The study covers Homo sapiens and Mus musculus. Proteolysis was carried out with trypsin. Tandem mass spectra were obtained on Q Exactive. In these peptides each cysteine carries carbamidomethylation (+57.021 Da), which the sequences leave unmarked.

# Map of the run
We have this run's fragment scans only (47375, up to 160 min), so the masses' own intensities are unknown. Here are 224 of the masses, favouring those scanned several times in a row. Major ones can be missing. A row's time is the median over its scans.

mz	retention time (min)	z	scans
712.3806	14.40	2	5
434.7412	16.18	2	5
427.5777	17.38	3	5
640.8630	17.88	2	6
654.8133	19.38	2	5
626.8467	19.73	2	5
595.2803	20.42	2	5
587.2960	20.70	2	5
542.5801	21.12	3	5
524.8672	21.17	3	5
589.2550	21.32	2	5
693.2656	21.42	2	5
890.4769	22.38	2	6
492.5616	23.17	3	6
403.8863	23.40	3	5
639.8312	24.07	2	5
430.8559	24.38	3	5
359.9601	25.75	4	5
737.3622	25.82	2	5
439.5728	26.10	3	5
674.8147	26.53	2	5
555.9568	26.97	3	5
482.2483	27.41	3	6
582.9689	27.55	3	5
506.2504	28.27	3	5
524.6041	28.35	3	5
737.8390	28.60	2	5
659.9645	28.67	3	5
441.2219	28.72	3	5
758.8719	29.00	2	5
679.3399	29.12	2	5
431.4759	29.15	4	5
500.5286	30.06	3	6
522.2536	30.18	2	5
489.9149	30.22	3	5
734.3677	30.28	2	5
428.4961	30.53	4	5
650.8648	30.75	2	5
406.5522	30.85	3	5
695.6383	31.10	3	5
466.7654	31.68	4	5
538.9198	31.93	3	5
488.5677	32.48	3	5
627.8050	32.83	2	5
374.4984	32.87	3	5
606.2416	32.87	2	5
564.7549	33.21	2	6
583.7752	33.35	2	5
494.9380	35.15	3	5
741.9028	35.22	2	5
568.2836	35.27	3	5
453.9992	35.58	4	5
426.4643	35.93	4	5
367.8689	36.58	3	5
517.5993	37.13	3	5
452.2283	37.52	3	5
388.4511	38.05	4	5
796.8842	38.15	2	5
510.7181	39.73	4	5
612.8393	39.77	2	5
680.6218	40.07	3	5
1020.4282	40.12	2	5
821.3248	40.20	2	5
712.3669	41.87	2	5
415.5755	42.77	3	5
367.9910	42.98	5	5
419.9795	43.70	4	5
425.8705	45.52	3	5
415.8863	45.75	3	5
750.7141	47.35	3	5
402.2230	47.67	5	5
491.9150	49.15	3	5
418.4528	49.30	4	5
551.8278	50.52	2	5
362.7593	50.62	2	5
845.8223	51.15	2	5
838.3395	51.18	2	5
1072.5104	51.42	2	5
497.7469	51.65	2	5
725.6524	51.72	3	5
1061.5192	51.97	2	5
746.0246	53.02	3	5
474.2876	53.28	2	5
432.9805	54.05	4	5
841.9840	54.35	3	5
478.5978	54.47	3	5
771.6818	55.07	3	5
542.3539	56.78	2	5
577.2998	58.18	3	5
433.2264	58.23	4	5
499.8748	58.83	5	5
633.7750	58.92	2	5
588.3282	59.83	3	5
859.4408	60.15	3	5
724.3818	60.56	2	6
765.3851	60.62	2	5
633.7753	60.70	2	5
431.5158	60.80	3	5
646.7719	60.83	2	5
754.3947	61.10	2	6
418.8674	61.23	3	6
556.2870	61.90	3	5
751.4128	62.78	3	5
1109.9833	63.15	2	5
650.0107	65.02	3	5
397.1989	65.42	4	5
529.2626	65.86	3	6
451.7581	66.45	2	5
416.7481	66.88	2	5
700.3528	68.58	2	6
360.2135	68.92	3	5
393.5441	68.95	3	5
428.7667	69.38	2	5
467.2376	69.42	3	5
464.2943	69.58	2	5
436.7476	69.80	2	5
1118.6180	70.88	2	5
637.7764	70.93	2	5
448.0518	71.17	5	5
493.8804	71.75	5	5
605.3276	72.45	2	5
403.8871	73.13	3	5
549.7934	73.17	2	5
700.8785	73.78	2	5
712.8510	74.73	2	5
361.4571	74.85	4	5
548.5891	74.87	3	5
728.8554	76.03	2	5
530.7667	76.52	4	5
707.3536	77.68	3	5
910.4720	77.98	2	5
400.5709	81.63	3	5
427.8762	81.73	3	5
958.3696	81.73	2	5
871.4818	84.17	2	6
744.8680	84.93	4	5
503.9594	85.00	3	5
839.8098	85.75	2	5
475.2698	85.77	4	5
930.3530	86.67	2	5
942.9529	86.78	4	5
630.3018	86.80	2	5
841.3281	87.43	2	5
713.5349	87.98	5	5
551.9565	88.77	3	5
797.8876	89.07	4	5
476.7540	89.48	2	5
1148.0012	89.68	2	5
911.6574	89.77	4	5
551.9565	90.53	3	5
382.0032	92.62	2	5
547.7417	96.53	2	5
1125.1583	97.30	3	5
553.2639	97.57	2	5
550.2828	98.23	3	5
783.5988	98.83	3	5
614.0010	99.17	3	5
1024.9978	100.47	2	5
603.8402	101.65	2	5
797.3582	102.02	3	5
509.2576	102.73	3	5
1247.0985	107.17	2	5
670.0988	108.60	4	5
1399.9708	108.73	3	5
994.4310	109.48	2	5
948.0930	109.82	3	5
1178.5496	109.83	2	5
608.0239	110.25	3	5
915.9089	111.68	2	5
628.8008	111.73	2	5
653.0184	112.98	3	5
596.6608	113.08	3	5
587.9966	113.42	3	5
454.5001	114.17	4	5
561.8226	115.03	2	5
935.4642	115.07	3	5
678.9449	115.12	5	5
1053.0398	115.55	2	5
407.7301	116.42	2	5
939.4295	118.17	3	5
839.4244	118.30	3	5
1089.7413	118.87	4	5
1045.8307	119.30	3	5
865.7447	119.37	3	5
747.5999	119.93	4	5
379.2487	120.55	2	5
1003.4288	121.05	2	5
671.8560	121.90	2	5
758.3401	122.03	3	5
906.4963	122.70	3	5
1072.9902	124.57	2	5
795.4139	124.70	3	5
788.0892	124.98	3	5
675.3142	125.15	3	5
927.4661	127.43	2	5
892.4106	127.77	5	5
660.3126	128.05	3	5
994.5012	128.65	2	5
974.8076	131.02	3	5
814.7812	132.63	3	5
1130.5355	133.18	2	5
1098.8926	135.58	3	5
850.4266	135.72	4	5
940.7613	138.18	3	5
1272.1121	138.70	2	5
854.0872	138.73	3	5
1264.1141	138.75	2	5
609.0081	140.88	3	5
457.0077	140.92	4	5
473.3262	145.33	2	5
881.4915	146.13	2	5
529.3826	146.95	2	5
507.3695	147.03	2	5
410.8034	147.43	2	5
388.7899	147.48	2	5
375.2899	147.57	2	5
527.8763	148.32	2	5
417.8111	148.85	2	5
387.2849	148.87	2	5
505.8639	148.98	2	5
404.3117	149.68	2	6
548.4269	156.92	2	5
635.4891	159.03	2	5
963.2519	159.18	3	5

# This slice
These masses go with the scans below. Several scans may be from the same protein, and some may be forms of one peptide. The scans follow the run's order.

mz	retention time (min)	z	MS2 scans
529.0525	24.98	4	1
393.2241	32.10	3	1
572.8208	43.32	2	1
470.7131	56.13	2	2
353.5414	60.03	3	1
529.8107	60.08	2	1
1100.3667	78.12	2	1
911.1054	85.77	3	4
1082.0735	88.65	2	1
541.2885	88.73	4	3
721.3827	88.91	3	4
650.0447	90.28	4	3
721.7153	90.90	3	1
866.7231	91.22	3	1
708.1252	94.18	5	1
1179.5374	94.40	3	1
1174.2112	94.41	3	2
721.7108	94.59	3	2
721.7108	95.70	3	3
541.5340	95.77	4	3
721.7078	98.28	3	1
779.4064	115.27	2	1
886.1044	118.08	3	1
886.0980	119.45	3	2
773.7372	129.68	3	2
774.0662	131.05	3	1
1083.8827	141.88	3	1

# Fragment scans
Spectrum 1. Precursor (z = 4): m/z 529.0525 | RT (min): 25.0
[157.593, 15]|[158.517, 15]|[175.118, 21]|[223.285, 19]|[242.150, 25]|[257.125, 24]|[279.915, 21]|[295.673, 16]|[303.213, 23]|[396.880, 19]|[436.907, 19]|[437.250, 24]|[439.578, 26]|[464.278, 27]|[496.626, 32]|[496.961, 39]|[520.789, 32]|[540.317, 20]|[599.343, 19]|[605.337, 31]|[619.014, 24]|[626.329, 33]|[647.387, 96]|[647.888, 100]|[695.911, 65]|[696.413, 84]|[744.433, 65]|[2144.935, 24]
Top hit: IQQQQPPPGEKKPKPEKR
Posterior probability: 90%
Assigned peaks: [(647.888, "y11²⁺ M+1"), (647.387, "y11²⁺"), (696.413, "y12²⁺ M+1"), (744.433, "y13²⁺"), (695.911, "y12²⁺"), (496.961, "y13³⁺ M+1"), (626.329, "b5"), (496.626, "y13³⁺"), (464.278, "y12³⁺"), (242.150, "b2"), (257.125, "internal QQ"), (303.213, "y2"), (175.118, "y1"), (540.317, "internal PGEKK")]

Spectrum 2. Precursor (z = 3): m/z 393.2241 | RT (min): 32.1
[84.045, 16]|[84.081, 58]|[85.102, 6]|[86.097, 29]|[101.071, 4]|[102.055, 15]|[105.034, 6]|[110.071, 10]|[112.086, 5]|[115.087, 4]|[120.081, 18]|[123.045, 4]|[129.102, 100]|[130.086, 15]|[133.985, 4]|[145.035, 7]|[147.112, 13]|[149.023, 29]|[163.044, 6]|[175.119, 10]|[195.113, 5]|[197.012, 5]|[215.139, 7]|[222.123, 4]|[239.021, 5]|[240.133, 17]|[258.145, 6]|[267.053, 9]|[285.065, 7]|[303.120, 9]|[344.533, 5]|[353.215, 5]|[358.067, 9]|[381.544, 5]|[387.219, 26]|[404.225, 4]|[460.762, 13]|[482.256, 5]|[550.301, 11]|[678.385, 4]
Top hit: EKLEKFQQK
Posterior probability: 99%
Assigned peaks: [(129.102, "y1-H2O"), (84.081, "Imm-K-NH3"), (86.097, "Imm-L/I"), (387.219, "precursor-H2O³⁺"), (120.081, "Imm-F"), (240.133, "b2-H2O"), (84.045, "Imm-E-H2O"), (102.055, "a1"), (130.086, "y1-NH3"), (147.112, "y1"), (460.762, "y7²⁺"), (550.301, "y4"), (258.145, "b2"), (353.215, "b3-H2O"), (482.256, "b4-H2O"), (678.385, "y5"), (404.225, "y6²⁺"), (101.071, "Imm-Q")]

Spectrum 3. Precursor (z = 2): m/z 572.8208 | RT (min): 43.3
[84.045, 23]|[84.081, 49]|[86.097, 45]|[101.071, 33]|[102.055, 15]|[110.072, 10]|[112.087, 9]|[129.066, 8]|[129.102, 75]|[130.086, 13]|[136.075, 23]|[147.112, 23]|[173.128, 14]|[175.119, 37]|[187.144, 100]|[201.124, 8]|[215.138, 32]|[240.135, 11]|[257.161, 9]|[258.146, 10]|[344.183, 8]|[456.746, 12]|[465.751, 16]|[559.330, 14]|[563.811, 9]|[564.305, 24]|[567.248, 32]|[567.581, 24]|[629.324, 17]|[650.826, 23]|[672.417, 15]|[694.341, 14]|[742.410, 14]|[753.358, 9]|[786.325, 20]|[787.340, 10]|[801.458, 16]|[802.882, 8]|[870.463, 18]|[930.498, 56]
Top hit: unknown

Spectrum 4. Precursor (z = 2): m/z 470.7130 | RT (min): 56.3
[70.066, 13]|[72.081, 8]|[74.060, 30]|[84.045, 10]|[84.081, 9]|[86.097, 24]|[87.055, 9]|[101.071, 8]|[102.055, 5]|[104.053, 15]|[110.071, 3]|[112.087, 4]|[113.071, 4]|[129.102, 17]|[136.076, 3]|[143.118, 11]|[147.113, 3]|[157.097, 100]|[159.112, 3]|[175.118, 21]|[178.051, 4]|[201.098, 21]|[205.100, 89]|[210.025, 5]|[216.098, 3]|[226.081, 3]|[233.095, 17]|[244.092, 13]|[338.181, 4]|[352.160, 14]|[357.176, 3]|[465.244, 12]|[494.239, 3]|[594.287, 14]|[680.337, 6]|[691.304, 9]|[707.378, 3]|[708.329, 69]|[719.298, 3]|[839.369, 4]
Top hit: TMNMCRK
Posterior probability: 98%
Assigned peaks: [(205.100, "a2"), (708.329, "y5"), (74.060, "a1"), (233.095, "b2"), (129.102, "y1-H2O"), (104.053, "Imm-M"), (594.287, "y4"), (84.081, "Imm-K-NH3"), (87.055, "Imm-N"), (691.304, "y5-NH3"), (112.087, "Imm-R-NH3"), (839.369, "y6"), (147.113, "y1")]

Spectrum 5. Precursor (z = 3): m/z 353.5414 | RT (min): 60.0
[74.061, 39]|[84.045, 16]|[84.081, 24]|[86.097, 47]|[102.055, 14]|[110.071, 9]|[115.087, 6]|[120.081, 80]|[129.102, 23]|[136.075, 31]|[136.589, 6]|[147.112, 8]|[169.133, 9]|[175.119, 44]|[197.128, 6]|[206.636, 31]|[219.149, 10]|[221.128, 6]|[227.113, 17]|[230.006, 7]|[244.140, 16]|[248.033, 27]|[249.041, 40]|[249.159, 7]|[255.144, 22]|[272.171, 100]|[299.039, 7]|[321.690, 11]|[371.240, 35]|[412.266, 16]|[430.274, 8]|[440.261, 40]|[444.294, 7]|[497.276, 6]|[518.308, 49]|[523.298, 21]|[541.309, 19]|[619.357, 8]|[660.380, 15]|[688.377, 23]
Top hit: SRPVTFVPR
Posterior probability: 99%
Assigned peaks: [(272.171, "y2"), (120.081, "Imm-F"), (518.308, "y4"), (175.119, "y1"), (440.261, "b4"), (74.061, "Imm-T"), (371.240, "y3"), (688.377, "b6"), (255.144, "y2-NH3"), (523.298, "b5-H2O"), (541.309, "b5"), (227.113, "b2-NH3"), (412.266, "a4"), (244.140, "b2"), (660.380, "a6"), (169.133, "internal PV-CO"), (619.357, "y5"), (197.128, "internal PV"), (136.589, "y2²⁺")]

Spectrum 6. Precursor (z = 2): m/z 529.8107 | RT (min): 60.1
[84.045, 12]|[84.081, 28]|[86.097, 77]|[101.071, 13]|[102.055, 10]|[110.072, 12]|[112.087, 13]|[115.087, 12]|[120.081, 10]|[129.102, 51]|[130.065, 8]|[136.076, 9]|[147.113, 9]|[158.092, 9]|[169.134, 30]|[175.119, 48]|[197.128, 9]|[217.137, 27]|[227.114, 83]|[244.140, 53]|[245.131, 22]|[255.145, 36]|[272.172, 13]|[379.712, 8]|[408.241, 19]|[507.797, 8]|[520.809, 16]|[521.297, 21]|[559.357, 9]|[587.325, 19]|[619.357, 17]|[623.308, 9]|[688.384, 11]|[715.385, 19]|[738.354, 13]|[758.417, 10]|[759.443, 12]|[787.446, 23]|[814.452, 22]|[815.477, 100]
Same neutral mass as scan 5, in a different charge state and at about the same time. Shared peaks include that scan's b2, b6, y1, y2 and y5.
Top hit: SRPVTFVPR
Posterior probability: 99%
Assigned peaks: [(815.477, "y7"), (227.114, "b2-NH3"), (244.140, "b2"), (175.119, "y1"), (255.145, "y2-NH3"), (169.134, "internal PV-CO"), (787.446, "b7"), (521.297, "precursor-NH3²⁺"), (408.241, "y7²⁺"), (619.357, "y5"), (520.809, "precursor-H2O²⁺"), (272.172, "y2"), (112.087, "Imm-R-NH3"), (688.384, "b6"), (120.081, "Imm-F"), (197.128, "internal PV"), (158.092, "y1-NH3")]

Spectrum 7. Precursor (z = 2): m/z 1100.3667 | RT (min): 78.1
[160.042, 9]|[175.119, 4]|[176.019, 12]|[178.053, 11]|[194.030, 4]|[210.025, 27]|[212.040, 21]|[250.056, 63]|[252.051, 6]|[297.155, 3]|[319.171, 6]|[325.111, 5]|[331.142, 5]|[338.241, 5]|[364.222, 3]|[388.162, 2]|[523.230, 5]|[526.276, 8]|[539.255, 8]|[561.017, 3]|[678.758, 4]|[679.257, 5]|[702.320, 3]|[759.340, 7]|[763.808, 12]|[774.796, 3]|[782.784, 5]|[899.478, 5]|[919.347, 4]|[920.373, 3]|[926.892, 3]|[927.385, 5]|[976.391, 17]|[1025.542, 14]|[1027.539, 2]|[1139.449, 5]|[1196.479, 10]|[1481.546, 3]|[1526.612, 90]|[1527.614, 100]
Top hit: no reliable match

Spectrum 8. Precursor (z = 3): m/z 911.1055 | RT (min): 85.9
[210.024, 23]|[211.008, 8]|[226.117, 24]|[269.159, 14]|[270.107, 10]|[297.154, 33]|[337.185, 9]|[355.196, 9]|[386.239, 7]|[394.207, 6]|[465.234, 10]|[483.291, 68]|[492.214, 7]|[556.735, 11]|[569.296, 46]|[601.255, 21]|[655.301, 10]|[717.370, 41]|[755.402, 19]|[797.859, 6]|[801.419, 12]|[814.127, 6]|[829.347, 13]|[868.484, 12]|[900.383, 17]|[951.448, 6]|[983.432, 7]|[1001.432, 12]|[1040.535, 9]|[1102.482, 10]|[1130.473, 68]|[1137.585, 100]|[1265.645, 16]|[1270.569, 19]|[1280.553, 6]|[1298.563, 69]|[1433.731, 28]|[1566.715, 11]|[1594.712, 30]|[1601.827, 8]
Top hit: DRAEEPMATEPAPAGAPGDLGSQPPAAK
Posterior probability: 90%
Assigned peaks: [(1137.585, "y12"), (1298.563, "b12"), (1130.473, "b10"), (483.291, "y5"), (569.296, "y12²⁺"), (717.370, "y16²⁺"), (297.154, "internal APAG"), (1594.712, "b16"), (1433.731, "y16"), (226.117, "internal QP"), (601.255, "b5"), (755.402, "y8"), (1270.569, "a12"), (900.383, "b8"), (1265.645, "y14"), (829.347, "b7"), (868.484, "y9"), (1001.432, "b9"), (801.419, "y18²⁺"), (1566.715, "a16"), (556.735, "b10-H2O²⁺"), (270.107, "internal PGD"), (1102.482, "a10"), (337.185, "internal PAPA"), (1040.535, "y11"), (1601.827, "y18"), (492.214, "b9-H2O²⁺"), (386.239, "y4"), (394.207, "internal QPPA"), (1280.553, "b12-H2O"), (797.859, "b16²⁺")]

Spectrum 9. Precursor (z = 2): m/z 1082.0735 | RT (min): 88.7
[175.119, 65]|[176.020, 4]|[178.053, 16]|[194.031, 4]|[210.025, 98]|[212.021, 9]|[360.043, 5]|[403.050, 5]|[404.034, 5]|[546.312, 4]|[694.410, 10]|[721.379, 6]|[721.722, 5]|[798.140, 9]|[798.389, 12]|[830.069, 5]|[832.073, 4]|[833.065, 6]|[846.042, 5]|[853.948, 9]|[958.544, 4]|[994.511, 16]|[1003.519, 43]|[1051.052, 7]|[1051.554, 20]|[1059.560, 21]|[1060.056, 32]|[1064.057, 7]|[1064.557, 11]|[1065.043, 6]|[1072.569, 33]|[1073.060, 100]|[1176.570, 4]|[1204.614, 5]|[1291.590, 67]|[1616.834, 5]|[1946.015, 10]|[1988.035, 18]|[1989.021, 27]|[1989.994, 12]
Top hit: VLNETRAQYEALVETNRR via the M+1 peak
Posterior probability: 60%
Lower-ranked matches: something unlisted [40%]
Assigned peaks: [(1073.060, "precursor-NH3²⁺"), (175.119, "y1"), (1072.569, "precursor-H2O²⁺"), (1988.035, "b17"), (994.511, "b17²⁺"), (853.948, "y14²⁺"), (1204.614, "b10"), (1616.834, "b14"), (546.312, "y4"), (958.544, "y8")]

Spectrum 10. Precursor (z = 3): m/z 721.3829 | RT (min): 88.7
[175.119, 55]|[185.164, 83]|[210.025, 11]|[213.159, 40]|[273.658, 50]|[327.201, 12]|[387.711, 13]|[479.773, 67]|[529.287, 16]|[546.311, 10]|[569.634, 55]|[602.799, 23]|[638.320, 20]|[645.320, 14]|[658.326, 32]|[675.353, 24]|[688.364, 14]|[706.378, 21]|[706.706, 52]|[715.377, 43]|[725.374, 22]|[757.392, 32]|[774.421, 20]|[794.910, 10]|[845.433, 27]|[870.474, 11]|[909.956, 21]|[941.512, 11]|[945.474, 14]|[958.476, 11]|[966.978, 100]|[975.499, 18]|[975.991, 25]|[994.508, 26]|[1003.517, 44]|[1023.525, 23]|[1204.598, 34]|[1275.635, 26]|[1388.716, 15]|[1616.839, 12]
Top hit: VLNETRAQYEALVETNRR
Posterior probability: 99%
Assigned peaks: [(966.978, "y16-NH3²⁺"), (185.164, "a2"), (479.773, "y8²⁺"), (175.119, "y1"), (273.658, "y4²⁺"), (715.377, "precursor-H2O³⁺"), (213.159, "b2"), (1204.598, "b10"), (757.392, "y6-NH3"), (658.326, "y5-NH3"), (845.433, "y14-NH3²⁺"), (1275.635, "b11"), (994.508, "b17²⁺"), (675.353, "y5"), (602.799, "b10²⁺"), (1023.525, "y17-NH3²⁺"), (725.374, "y12²⁺"), (909.956, "y15-NH3²⁺"), (638.320, "b11²⁺"), (774.421, "y6"), (975.499, "y16²⁺"), (529.287, "y4-NH3"), (1388.716, "b12"), (387.711, "y6²⁺"), (327.201, "b3"), (1616.839, "b14"), (870.474, "y7-NH3"), (941.512, "y8-NH3"), (794.910, "y13-NH3²⁺"), (546.311, "y4")]

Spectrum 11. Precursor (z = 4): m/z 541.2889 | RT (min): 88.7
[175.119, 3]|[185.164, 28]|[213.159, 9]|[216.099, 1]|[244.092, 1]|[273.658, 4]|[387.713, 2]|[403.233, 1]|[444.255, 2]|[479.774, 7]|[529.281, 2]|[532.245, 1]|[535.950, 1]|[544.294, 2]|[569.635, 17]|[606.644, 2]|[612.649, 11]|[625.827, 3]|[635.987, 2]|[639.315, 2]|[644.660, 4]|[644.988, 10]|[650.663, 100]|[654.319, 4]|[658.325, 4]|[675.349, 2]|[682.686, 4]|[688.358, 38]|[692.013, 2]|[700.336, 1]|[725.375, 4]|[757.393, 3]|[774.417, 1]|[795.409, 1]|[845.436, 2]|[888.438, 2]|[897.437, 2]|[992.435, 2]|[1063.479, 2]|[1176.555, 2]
Same neutral mass as scan 10, in a different charge state and at about the same time. Recurring here: scan 10's b2, y1, y4²⁺, y5, y6, y6²⁺, y8²⁺ and y12²⁺.
Top hit: VLNETRAQYEALVETNRR
Posterior probability: 99%
Assigned peaks: [(650.663, "y16³⁺"), (688.358, "y17³⁺"), (185.164, "a2"), (569.635, "y14³⁺"), (612.649, "y15³⁺"), (213.159, "b2"), (479.774, "y8²⁺"), (658.325, "y5-NH3"), (725.375, "y12²⁺"), (273.658, "y4²⁺"), (757.393, "y6-NH3"), (175.119, "y1"), (625.827, "y10²⁺"), (845.436, "y14-NH3²⁺"), (529.281, "y4-NH3"), (675.349, "y5"), (444.255, "y7²⁺"), (387.713, "y6²⁺"), (544.294, "y9²⁺"), (244.092, "internal NE"), (535.950, "y13³⁺"), (774.417, "y6"), (216.099, "internal TN")]

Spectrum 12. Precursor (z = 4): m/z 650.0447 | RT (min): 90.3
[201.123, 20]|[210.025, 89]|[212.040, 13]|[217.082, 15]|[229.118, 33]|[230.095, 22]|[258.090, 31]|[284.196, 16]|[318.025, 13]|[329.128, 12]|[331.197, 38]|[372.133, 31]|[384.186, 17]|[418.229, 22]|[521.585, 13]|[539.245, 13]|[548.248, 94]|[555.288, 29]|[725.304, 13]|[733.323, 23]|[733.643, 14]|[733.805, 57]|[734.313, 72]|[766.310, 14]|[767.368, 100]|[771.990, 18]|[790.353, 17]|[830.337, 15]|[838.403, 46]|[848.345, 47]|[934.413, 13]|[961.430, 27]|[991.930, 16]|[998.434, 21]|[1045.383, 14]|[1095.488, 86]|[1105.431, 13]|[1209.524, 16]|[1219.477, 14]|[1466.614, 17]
Top hit: GLLDSEDCKLPCNPCAPDHSPSK
Posterior probability: 99%
Assigned peaks: [(767.368, "y7"), (548.248, "y10²⁺"), (1095.488, "y10"), (734.313, "y13²⁺ M+1"), (733.805, "y13²⁺"), (838.403, "y8"), (331.197, "y3"), (229.118, "internal LD"), (372.133, "internal PCN"), (258.090, "internal PC"), (555.288, "y5"), (418.229, "y4"), (230.095, "internal PC-CO"), (998.434, "y9"), (201.123, "internal LD-CO"), (771.990, "y20³⁺"), (384.186, "y7²⁺"), (790.353, "y14²⁺"), (1466.614, "y13"), (991.930, "y17²⁺"), (1209.524, "y11"), (284.196, "b3"), (217.082, "internal SE"), (733.643, "y19³⁺"), (539.245, "y10-H2O²⁺"), (934.413, "y16²⁺"), (329.128, "internal PCA")]

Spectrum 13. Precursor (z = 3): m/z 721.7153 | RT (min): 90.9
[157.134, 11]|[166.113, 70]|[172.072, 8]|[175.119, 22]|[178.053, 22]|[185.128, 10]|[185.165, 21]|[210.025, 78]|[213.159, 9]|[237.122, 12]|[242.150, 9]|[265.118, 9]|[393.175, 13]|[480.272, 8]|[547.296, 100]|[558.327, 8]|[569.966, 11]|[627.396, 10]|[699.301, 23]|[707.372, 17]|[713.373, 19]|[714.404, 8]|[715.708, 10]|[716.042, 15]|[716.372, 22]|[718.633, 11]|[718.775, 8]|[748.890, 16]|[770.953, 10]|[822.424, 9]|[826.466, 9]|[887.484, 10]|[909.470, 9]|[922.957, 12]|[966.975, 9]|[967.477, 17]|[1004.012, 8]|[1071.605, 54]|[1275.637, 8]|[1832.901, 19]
Compared with scan 10, this peptide measures about 1.00 Da heavier. The peaks in common include that scan's b2, b11 and y1. Moved by the same mass, divided by the ion's charge: that scan's y4 to 547.296, y8²⁺ to 480.272.
Top hit: VLNETRAQYEALVETN[Deamidated]RR
Posterior probability: 50%
Lower-ranked matches: VLNETRAQYEALVETNRR via the M+1 peak [5%]; something unlisted [45%]
Assigned peaks, taking the likeliest candidate: [(547.296, "y4"), (166.113, "y2²⁺"), (175.119, "y1"), (716.372, "precursor-H2O³⁺ M+2"), (185.165, "a2"), (1832.901, "b16"), (967.477, "y16-NH3²⁺"), (716.042, "precursor-H2O³⁺ M+1"), (157.134, "internal AL-CO"), (185.128, "internal AL"), (715.708, "precursor-H2O³⁺"), (213.159, "b2"), (966.975, "y16-H2O²⁺"), (1275.637, "b11"), (480.272, "y8²⁺")]

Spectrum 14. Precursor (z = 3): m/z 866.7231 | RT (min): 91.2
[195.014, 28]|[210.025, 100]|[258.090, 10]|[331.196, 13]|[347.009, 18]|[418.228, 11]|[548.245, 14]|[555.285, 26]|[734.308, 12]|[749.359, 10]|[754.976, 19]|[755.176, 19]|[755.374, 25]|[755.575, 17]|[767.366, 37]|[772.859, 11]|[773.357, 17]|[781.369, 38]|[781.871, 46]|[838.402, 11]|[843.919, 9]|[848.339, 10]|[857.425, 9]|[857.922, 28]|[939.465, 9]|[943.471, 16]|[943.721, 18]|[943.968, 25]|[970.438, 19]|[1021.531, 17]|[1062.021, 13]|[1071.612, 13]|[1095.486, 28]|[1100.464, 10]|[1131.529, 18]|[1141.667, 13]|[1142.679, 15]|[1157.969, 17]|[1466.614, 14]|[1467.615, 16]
Compared with scan 12, this peptide measures about 1.00 Da heavier. Recurring here: that scan's y3, y4, y5, y7, y8, y10 and y10²⁺. Shifted by that mass, divided by the ion's charge: that scan's y13 to 1467.615, y13²⁺ to 734.308.
Top hit: GLLDSEDCKLPCN[Deamidated]PCAPDHSPSK
Posterior probability: 65%
Lower-ranked matches: GLLDSEDCKLPCNPCAPDHSPSK via the M+1 peak [25%]
Assigned peaks, taking the likeliest candidate: [(767.366, "y7"), (1095.486, "y10"), (555.285, "y5"), (1131.529, "b10"), (1157.969, "y20²⁺"), (1467.615, "y13"), (548.245, "y10²⁺"), (331.196, "y3"), (734.308, "y13²⁺"), (418.228, "y4"), (838.402, "y8"), (749.359, "y7-H2O"), (1100.464, "y19²⁺")]

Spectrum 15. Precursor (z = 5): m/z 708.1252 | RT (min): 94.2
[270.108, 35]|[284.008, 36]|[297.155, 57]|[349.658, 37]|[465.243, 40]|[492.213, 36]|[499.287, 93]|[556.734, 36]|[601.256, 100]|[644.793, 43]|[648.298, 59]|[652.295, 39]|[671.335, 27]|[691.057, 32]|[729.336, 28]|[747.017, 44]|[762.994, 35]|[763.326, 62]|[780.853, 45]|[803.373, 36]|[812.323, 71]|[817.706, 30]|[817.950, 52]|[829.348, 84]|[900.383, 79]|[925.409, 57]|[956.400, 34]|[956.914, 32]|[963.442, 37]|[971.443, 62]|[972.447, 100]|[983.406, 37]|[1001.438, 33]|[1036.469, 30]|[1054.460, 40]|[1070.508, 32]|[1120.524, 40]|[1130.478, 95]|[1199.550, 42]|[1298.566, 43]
Top hit: DRAEEPMATEPAPAGAPGDLGSQPPAAKDPSPSVQG, carrying a calcium ion in place of two protons (+37.947 Da) at an undetermined site
Posterior probability: 40%
Lower-ranked matches: something unlisted [60%]
Assigned peaks: [(601.256, "b5"), (1130.478, "b10"), (829.348, "b7"), (900.383, "b8"), (812.323, "b7-NH3"), (297.155, "internal APAG"), (780.853, "y16²⁺"), (1298.566, "b12"), (644.793, "y13²⁺"), (465.243, "internal PAPAGA"), (349.658, "b6²⁺"), (492.213, "b9-H2O²⁺"), (556.734, "b10-H2O²⁺"), (270.108, "internal PGD"), (1001.438, "b9"), (671.335, "y7")]

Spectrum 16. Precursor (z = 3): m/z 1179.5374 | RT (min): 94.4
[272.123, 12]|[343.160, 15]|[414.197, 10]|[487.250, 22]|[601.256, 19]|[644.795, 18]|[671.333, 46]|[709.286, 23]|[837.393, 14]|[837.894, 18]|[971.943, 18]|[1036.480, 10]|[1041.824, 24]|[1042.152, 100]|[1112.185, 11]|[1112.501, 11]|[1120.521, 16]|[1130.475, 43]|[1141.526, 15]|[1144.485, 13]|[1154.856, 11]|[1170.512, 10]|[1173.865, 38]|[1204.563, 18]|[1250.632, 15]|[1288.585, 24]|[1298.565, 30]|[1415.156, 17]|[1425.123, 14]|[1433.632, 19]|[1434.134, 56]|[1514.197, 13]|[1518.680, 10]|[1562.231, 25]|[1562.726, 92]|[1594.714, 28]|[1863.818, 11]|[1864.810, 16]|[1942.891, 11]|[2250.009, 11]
Top hit: DRAEEPMATEPAPAGAPGDLGSQPPAAKDPSPSVQG with a calcium ion in place of two protons (+37.947 Da); the site is not settled
Posterior probability: 40%
Lower-ranked matches: something unlisted [60%]
Assigned peaks: [(1434.134, "b29²⁺ M+1"), (671.333, "y7"), (1130.475, "b10"), (1173.865, "precursor-NH3³⁺"), (1298.565, "b12"), (1594.714, "b16"), (1288.585, "y13"), (487.250, "y5"), (1433.632, "b29²⁺"), (601.256, "b5"), (971.943, "y20²⁺"), (837.894, "y17²⁺ M+1"), (644.795, "y13²⁺"), (1864.810, "b19 M+1"), (343.160, "internal GDLG"), (1425.123, "b29-NH3²⁺"), (837.393, "y17²⁺"), (272.123, "internal SPS"), (1863.818, "b19"), (1942.891, "y20")]

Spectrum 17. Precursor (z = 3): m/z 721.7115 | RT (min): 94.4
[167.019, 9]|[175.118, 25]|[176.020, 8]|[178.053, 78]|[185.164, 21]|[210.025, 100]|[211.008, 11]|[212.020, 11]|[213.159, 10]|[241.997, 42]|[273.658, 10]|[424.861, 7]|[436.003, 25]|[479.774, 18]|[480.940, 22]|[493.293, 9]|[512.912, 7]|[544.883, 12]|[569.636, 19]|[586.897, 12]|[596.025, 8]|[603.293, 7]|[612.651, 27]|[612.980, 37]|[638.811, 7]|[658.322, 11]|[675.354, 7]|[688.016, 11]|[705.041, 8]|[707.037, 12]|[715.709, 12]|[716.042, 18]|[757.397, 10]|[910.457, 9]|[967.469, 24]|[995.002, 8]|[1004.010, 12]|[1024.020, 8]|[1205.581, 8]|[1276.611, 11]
Compared with scan 10, the neutral mass is about 0.99 Da heavier. The peaks in common include scan 10's b2, y1, y4²⁺, y5 and y8²⁺. Moved by the same mass, divided by the ion's charge: that scan's b10 to 1205.581, b10²⁺ to 603.293, b11 to 1276.611, b11²⁺ to 638.811, b17²⁺ to 995.002.
Top hit: VLN[Deamidated]ETRAQYEALVETNRR
Posterior probability: 60%
Lower-ranked matches: VLNETRAQ[Deamidated]YEALVETNRR [20%]; something unlisted [20%]
Assigned peaks, taking the likeliest candidate: [(612.980, "y15³⁺ M+1"), (612.651, "y15³⁺"), (175.118, "y1"), (967.469, "y16-NH3²⁺"), (185.164, "a2"), (716.042, "precursor-H2O³⁺ M+1"), (479.774, "y8²⁺"), (715.709, "precursor-H2O³⁺"), (1276.611, "b11"), (658.322, "y5-NH3"), (757.397, "y6-NH3"), (273.658, "y4²⁺"), (213.159, "b2"), (1205.581, "b10"), (1024.020, "y17-NH3²⁺"), (995.002, "b17²⁺"), (675.354, "y5"), (638.811, "b11²⁺"), (603.293, "b10²⁺")]

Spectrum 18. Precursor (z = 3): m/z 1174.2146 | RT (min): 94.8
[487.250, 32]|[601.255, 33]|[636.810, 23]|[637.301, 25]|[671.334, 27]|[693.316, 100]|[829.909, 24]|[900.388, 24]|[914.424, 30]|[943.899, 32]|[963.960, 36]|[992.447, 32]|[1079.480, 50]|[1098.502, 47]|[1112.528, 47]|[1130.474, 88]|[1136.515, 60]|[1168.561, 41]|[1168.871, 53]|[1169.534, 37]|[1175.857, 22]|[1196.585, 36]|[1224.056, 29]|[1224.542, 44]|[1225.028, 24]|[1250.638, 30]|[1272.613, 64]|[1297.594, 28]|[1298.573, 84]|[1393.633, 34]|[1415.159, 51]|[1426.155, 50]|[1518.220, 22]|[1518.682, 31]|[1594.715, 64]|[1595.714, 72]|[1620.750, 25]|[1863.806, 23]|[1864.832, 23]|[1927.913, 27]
Top hit: DRAEEPMATEPAPAGAPGDLGSQPPAAKDPSPSVQG plus a sodium ion in place of a proton (+21.982 Da), site not determined
Posterior probability: 40%
Lower-ranked matches: something unlisted [60%]
Assigned peaks: [(1130.474, "b10"), (1298.573, "b12"), (1595.714, "b16 M+1"), (1594.715, "b16"), (1272.613, "y13"), (963.960, "y20²⁺"), (601.255, "b5"), (487.250, "y5"), (671.334, "y7"), (900.388, "b8"), (636.810, "y13²⁺"), (1863.806, "b19")]

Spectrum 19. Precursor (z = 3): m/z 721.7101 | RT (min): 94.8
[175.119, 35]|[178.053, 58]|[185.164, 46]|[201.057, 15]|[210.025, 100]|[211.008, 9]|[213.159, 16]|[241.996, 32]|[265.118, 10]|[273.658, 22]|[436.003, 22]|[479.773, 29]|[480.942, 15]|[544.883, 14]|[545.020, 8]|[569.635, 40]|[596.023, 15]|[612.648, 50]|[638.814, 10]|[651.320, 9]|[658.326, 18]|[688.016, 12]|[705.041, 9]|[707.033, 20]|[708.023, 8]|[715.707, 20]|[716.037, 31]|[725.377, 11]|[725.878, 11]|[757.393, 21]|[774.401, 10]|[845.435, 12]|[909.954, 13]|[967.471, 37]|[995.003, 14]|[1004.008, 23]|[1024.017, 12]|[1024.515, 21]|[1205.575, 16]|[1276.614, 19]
Relative to scan 10, this peptide measures about 0.98 Da heavier. Shared peaks include scan 10's b2, y1, y4²⁺, y8²⁺ and y12²⁺. Shifted by that mass, divided by the ion's charge: scan 10's b10 to 1205.575, b11 to 1276.614, b11²⁺ to 638.814, b17²⁺ to 995.003.
Top hit: VLN[Deamidated]ETRAQYEALVETNRR
Posterior probability: 75%
Lower-ranked matches: VLNETRAQ[Deamidated]YEALVETNRR [5%]; something unlisted [20%]
Assigned peaks, taking the likeliest candidate: [(612.648, "y15³⁺"), (185.164, "a2"), (967.471, "y16-NH3²⁺"), (175.119, "y1"), (716.037, "precursor-NH3³⁺"), (479.773, "y8²⁺"), (273.658, "y4²⁺"), (757.393, "y6-NH3"), (1024.515, "y17-NH3²⁺ M+1"), (715.707, "precursor-H2O³⁺"), (1276.614, "b11"), (658.326, "y5-NH3"), (213.159, "b2"), (1205.575, "b10"), (995.003, "b17²⁺"), (909.954, "y15-NH3²⁺"), (845.435, "y14-NH3²⁺"), (1024.017, "y17-NH3²⁺"), (725.878, "y12²⁺ M+1"), (725.377, "y12²⁺"), (638.814, "b11²⁺")]

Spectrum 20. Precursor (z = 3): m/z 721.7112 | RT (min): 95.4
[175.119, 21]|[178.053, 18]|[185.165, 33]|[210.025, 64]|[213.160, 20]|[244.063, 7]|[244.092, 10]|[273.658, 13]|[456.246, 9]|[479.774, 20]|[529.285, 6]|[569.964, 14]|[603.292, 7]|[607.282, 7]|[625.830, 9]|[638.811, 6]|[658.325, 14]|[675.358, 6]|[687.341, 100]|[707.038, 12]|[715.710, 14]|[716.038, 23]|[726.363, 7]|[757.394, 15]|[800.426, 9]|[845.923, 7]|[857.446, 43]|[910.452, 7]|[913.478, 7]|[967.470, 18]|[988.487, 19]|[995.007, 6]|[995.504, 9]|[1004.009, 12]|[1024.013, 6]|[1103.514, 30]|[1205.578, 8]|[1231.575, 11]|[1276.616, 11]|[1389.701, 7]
Compared with scan 10, the neutral mass is about 0.98 Da heavier. Shared peaks include that scan's b2, y1, y4²⁺, y5 and y8²⁺. Moved by the same mass, divided by the ion's charge: that scan's b10 to 1205.578, b10²⁺ to 603.292, b11 to 1276.616, b11²⁺ to 638.811, b12 to 1389.701.
Top hit: VLNETRAQ[Deamidated]YEALVETNRR
Posterior probability: 70%
Lower-ranked matches: VLN[Deamidated]ETRAQYEALVETNRR [25%]
Assigned peaks, taking the likeliest candidate: [(185.165, "a2"), (716.038, "precursor-NH3³⁺"), (175.119, "y1"), (213.160, "b2"), (479.774, "y8²⁺"), (967.470, "y16-NH3²⁺"), (757.394, "y6-NH3"), (658.325, "y5-NH3"), (715.710, "precursor-H2O³⁺"), (273.658, "y4²⁺"), (1276.616, "b11"), (244.092, "internal NE"), (456.246, "b4"), (995.504, "b17²⁺ M+1"), (625.830, "y10²⁺"), (1205.578, "b10"), (845.923, "y14-NH3²⁺"), (603.292, "b10²⁺"), (913.478, "b8"), (910.452, "y15-NH3²⁺"), (1389.701, "b12"), (638.811, "b11²⁺"), (1024.013, "y17-NH3²⁺"), (529.285, "y4-NH3"), (675.358, "y5"), (995.007, "b17²⁺")]

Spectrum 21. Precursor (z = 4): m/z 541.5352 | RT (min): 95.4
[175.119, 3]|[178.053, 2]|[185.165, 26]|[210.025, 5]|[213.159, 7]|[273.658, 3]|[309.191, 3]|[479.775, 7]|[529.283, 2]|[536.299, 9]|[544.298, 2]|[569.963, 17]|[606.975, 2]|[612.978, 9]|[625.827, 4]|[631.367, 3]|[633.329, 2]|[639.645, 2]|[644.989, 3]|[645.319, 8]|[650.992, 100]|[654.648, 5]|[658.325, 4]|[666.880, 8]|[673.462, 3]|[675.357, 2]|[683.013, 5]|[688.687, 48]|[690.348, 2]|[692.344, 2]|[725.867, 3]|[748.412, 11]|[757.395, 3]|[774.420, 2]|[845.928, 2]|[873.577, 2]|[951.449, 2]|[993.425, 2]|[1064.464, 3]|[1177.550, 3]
Relative to scan 10, this peptide measures about 0.98 Da heavier. The peaks in common include scan 10's b2, y1, y4²⁺, y5, y6 and y8²⁺. Moved by the same mass, divided by the ion's charge: scan 10's y12²⁺ to 725.867.
Top hit: VLNETRAQ[Deamidated]YEALVETNRR
Posterior probability: 95%
Assigned peaks: [(650.992, "y16³⁺"), (688.687, "y17³⁺"), (185.165, "a2"), (569.963, "y14³⁺"), (612.978, "y15³⁺"), (213.159, "b2"), (479.775, "y8²⁺"), (658.325, "y5-NH3"), (625.827, "y10²⁺"), (273.658, "y4²⁺"), (725.867, "y12²⁺"), (309.191, "b3-H2O"), (175.119, "y1"), (757.395, "y6-NH3"), (544.298, "y9²⁺"), (845.928, "y14-NH3²⁺"), (774.420, "y6"), (690.348, "y11²⁺"), (675.357, "y5"), (529.283, "y4-NH3")]

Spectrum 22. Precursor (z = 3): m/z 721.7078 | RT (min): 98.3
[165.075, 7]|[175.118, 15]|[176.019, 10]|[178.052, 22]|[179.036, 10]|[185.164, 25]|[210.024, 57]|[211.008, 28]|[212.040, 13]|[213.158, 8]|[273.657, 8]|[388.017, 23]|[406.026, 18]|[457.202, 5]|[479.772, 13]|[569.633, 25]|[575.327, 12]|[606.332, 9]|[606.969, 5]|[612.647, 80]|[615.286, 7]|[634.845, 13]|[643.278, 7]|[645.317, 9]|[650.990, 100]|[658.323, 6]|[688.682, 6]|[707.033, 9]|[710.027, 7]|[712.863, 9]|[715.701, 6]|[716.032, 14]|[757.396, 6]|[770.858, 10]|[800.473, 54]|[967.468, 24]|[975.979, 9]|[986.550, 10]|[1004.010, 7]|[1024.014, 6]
Top hit: VLN[Deamidated]ETRAQYEALVETNRR
Posterior probability: 30%
Lower-ranked matches: VLNETRAQ[Deamidated]YEALVETNRR [10%]; something unlisted [60%]
Assigned peaks, taking the likeliest candidate: [(650.990, "y16³⁺"), (612.647, "y15³⁺"), (185.164, "a2"), (967.468, "y16-NH3²⁺"), (175.118, "y1"), (716.032, "precursor-NH3³⁺"), (479.772, "y8²⁺"), (975.979, "y16²⁺"), (213.158, "b2"), (273.657, "y4²⁺"), (688.682, "y17³⁺"), (715.701, "precursor-H2O³⁺"), (1024.014, "y17-NH3²⁺"), (658.323, "y5-NH3"), (757.396, "y6-NH3")]

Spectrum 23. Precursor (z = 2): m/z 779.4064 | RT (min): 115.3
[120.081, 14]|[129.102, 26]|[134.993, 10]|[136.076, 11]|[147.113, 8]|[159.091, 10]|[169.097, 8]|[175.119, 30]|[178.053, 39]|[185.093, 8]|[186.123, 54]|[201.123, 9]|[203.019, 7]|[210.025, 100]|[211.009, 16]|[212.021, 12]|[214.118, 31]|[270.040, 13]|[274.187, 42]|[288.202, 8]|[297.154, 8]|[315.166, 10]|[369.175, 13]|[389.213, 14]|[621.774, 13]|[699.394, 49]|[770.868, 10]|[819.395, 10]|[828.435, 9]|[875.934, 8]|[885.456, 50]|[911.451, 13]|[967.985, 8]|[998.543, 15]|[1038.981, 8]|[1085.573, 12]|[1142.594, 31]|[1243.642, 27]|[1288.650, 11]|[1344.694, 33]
Top hit: NVTTGSLGEPQWLR
Posterior probability: 99%
Assigned peaks: [(186.123, "a2"), (885.456, "y7"), (699.394, "y5"), (1344.694, "y12"), (214.118, "b2"), (1142.594, "y10"), (175.119, "y1"), (1243.642, "y11"), (998.543, "y8"), (1085.573, "y9"), (159.091, "Imm-W"), (315.166, "b3"), (201.123, "internal VT"), (828.435, "y6"), (297.154, "b3-H2O"), (288.202, "y2")]

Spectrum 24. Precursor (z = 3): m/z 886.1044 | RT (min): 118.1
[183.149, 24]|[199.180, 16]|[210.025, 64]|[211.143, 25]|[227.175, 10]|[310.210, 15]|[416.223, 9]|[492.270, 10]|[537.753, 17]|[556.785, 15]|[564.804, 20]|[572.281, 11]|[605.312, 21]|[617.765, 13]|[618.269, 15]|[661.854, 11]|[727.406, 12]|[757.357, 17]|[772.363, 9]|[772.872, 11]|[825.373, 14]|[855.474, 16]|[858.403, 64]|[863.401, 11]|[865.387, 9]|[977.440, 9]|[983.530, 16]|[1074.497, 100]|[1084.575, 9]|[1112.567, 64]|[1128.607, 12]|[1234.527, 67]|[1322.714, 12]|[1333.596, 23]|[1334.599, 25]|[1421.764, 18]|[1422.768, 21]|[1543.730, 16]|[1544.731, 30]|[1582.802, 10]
Top hit: ILERSQQQEPLVCPNYQSYFR via the M+1 peak
Posterior probability: 99%
Assigned peaks: [(1074.497, "y8"), (1234.527, "y9"), (1112.567, "b9"), (1544.731, "y12 M+1"), (211.143, "internal PL"), (1334.599, "y10 M+1"), (183.149, "internal PL-CO"), (1333.596, "y10"), (1422.768, "b12 M+1"), (605.312, "b10²⁺"), (1421.764, "b12"), (537.753, "y8²⁺"), (855.474, "b7"), (1543.730, "y12"), (983.530, "b8"), (199.180, "a2"), (556.785, "b9²⁺"), (310.210, "internal PLV"), (618.269, "y9²⁺ M+1"), (617.765, "y9²⁺"), (1322.714, "b11"), (727.406, "b6"), (863.401, "y6"), (572.281, "y4"), (661.854, "b11²⁺"), (227.175, "b2"), (492.270, "b8²⁺"), (977.440, "y7"), (1084.575, "a9"), (772.363, "y12²⁺")]

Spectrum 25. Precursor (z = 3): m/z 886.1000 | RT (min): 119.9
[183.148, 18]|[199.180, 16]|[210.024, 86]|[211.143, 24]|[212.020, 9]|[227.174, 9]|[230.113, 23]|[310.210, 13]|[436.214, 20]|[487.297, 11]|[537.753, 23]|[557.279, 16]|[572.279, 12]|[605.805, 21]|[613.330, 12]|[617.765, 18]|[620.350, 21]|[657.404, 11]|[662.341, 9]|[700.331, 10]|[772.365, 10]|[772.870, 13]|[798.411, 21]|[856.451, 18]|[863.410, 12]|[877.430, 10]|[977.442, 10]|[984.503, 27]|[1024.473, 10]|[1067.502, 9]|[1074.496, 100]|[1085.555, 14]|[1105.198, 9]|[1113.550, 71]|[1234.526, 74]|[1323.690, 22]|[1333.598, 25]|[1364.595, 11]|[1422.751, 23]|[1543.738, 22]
Top hit: ILERSQQ[Deamidated]QEPLVCPNYQSYFR
Posterior probability: 50%
Lower-ranked matches: ILERSQ[Deamidated]QQEPLVCPNYQSYFR [40%]
Assigned peaks, taking the likeliest candidate: [(1074.496, "y8"), (1234.526, "y9"), (1113.550, "b9"), (984.503, "b8"), (1333.598, "y10"), (211.143, "internal PL"), (537.753, "y8²⁺"), (1422.751, "b12"), (1543.738, "y12"), (1323.690, "b11"), (605.805, "b10²⁺"), (617.765, "y9²⁺"), (183.148, "internal PL-CO"), (856.451, "b7"), (199.180, "a2"), (557.279, "b9²⁺"), (1085.555, "a9"), (310.210, "internal PLV"), (772.870, "y12²⁺ M+1"), (863.410, "y6"), (572.279, "y4"), (700.331, "y5"), (977.442, "y7"), (772.365, "y12²⁺"), (662.341, "b11²⁺"), (227.174, "b2")]

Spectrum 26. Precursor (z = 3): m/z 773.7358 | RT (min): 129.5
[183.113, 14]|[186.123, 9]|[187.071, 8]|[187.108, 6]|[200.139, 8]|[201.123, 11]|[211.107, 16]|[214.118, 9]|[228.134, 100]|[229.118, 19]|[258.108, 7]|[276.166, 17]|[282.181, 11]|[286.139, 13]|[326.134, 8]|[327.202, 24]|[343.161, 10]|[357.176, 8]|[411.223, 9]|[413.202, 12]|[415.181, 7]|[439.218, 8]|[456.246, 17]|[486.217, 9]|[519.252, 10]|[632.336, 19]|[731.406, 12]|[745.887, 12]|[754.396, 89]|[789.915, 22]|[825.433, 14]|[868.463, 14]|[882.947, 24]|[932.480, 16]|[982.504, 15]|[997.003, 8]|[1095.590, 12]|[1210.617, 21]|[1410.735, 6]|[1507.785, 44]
Top hit: LNVEVDAAPTVDLNHVLNETR
Posterior probability: 99%
Assigned peaks: [(228.134, "b2"), (754.396, "y13²⁺"), (1507.785, "y13"), (882.947, "y16²⁺"), (327.202, "b3"), (789.915, "y14²⁺"), (1210.617, "y10"), (229.118, "internal VE"), (632.336, "y5"), (276.166, "y2"), (456.246, "b4"), (211.107, "b2-NH3"), (932.480, "y17²⁺"), (982.504, "y8"), (825.433, "y15²⁺"), (868.463, "y7"), (183.113, "internal TV-H2O"), (286.139, "internal VDA"), (1095.590, "y9"), (745.887, "y13-NH3²⁺"), (731.406, "y6"), (413.202, "internal PTVD"), (201.123, "internal TV"), (343.161, "internal NVE"), (519.252, "y4"), (186.123, "internal NV-CO"), (214.118, "internal NV"), (997.003, "y18²⁺"), (357.176, "internal LNE"), (200.139, "a2"), (439.218, "b4-NH3"), (187.071, "internal DA"), (415.181, "internal EVDA"), (258.108, "internal DAA"), (1410.735, "y12")]

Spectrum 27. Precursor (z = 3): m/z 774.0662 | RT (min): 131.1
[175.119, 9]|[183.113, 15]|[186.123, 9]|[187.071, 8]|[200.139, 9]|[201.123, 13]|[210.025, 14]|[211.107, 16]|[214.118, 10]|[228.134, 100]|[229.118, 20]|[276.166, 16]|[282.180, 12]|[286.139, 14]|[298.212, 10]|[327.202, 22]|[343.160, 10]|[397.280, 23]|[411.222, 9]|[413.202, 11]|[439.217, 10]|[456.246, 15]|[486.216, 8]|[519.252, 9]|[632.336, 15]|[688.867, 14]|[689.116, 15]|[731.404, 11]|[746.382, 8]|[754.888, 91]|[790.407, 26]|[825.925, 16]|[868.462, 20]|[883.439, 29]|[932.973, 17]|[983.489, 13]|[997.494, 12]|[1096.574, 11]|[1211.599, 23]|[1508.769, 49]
Against scan 26, this peptide measures about 0.99 Da heavier. The peaks in common include scan 26's b2, b3, b4, y2, y4, y5, y6 and y7. Moved by the same mass, divided by the ion's charge: scan 26's y8 to 983.489, y9 to 1096.574, y10 to 1211.599, y13 to 1508.769, y13²⁺ to 754.888.
Top hit: LNVEVDAAPTVDLN[Deamidated]HVLNETR
Posterior probability: 99%
Assigned peaks: [(228.134, "b2"), (754.888, "y13²⁺"), (1508.769, "y13"), (883.439, "y16²⁺"), (790.407, "y14²⁺"), (1211.599, "y10"), (327.202, "b3"), (868.462, "y7"), (229.118, "internal VE"), (932.973, "y17²⁺"), (276.166, "y2"), (211.107, "b2-NH3"), (825.925, "y15²⁺"), (456.246, "b4"), (632.336, "y5"), (183.113, "internal TV-H2O"), (286.139, "internal VDA"), (201.123, "internal TV"), (983.489, "y8"), (997.494, "y18²⁺"), (413.202, "internal PTVD"), (1096.574, "y9"), (731.404, "y6"), (214.118, "internal NV"), (343.160, "internal NVE"), (439.217, "b4-NH3"), (200.139, "a2"), (186.123, "internal NV-CO"), (175.119, "y1"), (519.252, "y4"), (187.071, "internal DA")]

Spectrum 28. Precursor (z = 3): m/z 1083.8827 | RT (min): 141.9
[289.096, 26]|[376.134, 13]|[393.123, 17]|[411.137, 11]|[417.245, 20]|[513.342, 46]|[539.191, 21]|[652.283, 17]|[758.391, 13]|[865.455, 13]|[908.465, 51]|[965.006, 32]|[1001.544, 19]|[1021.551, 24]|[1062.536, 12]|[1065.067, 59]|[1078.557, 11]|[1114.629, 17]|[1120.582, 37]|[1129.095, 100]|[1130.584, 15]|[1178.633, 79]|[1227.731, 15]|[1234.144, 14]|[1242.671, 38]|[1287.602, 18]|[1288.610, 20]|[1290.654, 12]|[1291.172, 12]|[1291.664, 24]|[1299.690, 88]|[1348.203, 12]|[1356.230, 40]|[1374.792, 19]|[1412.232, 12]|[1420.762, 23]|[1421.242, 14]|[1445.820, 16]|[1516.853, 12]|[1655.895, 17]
Top hit: YSCQLNQVQSLISNVESQLAEIRGDLER
Posterior probability: 90%
Assigned peaks: [(1129.095, "y20²⁺"), (1299.690, "y11"), (1178.633, "y21²⁺"), (1065.067, "y19²⁺"), (908.465, "y16²⁺"), (1356.230, "y24²⁺"), (1242.671, "y22²⁺"), (1120.582, "y20-NH3²⁺"), (965.006, "y17²⁺"), (289.096, "internal CQ"), (1291.664, "y23-NH3²⁺ M+1"), (1021.551, "y18²⁺"), (539.191, "b4"), (417.245, "y3"), (652.283, "b5"), (393.123, "b3-H2O"), (1234.144, "y22-NH3²⁺"), (758.391, "y13²⁺"), (1290.654, "y23-H2O²⁺"), (1291.172, "y23-NH3²⁺"), (411.137, "b3")]

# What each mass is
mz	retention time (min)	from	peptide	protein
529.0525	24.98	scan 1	IQQQQPPPGEKKPKPEKR	VARS1
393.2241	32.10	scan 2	EKLEKFQQK	VARS1
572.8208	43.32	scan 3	unknown	-
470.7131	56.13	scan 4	TMNMCRK	A2M of Bos taurus, a contaminant
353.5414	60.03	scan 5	SRPVTFVPR	-
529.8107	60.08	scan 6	SRPVTFVPR	-
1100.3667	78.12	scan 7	unknown	-
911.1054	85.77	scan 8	DRAEEPMATEPAPAGAPGDLGSQPPAAK	CLUH
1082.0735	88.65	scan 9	VLNETRAQYEALVETNRR via the M+1 peak (uncertain)	-
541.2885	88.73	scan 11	VLNETRAQYEALVETNRR	-
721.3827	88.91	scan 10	VLNETRAQYEALVETNRR	-
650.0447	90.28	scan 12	GLLDSEDCKLPCNPCAPDHSPSK	-
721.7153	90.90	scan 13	VLNETRAQYEALVETN[Deamidated]RR (uncertain)	-
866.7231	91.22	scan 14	GLLDSEDCKLPCN[Deamidated]PCAPDHSPSK (uncertain)	-
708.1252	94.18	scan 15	DRAEEPMATEPAPAGAPGDLGSQPPAAKDPSPSVQG with a calcium ion in place of two protons (+37.947 Da) (unlocalised) (only a guess)	CLUH, if the peptide is right
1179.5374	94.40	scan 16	DRAEEPMATEPAPAGAPGDLGSQPPAAKDPSPSVQG + a calcium ion in place of two protons (+37.947 Da) (site open) (only a guess)	CLUH, if the peptide is right
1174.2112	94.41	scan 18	DRAEEPMATEPAPAGAPGDLGSQPPAAKDPSPSVQG + a sodium ion in place of a proton (+21.982 Da) (site open) (only a guess)	CLUH, if the peptide is right
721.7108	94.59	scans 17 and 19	VLN[Deamidated]ETRAQYEALVETNRR (uncertain)	-
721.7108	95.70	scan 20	VLNETRAQ[Deamidated]YEALVETNRR (site uncertain)	-
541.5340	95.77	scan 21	VLNETRAQ[Deamidated]YEALVETNRR	-
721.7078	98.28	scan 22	VLN[Deamidated]ETRAQYEALVETNRR (only a guess)	-
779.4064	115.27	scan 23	NVTTGSLGEPQWLR	CLPB
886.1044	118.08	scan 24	ILERSQQQEPLVCPNYQSYFR via the M+1 peak	-
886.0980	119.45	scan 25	ILERSQQ[Deamidated]QEPLVCPNYQSYFR (site uncertain)	-
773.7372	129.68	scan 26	LNVEVDAAPTVDLNHVLNETR	-
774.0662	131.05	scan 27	LNVEVDAAPTVDLN[Deamidated]HVLNETR	-
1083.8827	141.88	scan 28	YSCQLNQVQSLISNVESQLAEIRGDLER	-

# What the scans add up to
- Scans 1 and 2: 2 peptides of Valine--tRNA ligase (VARS1, P26640, Homo sapiens). These scans cover residues 242-250 and 253-270 of its 1264 residues.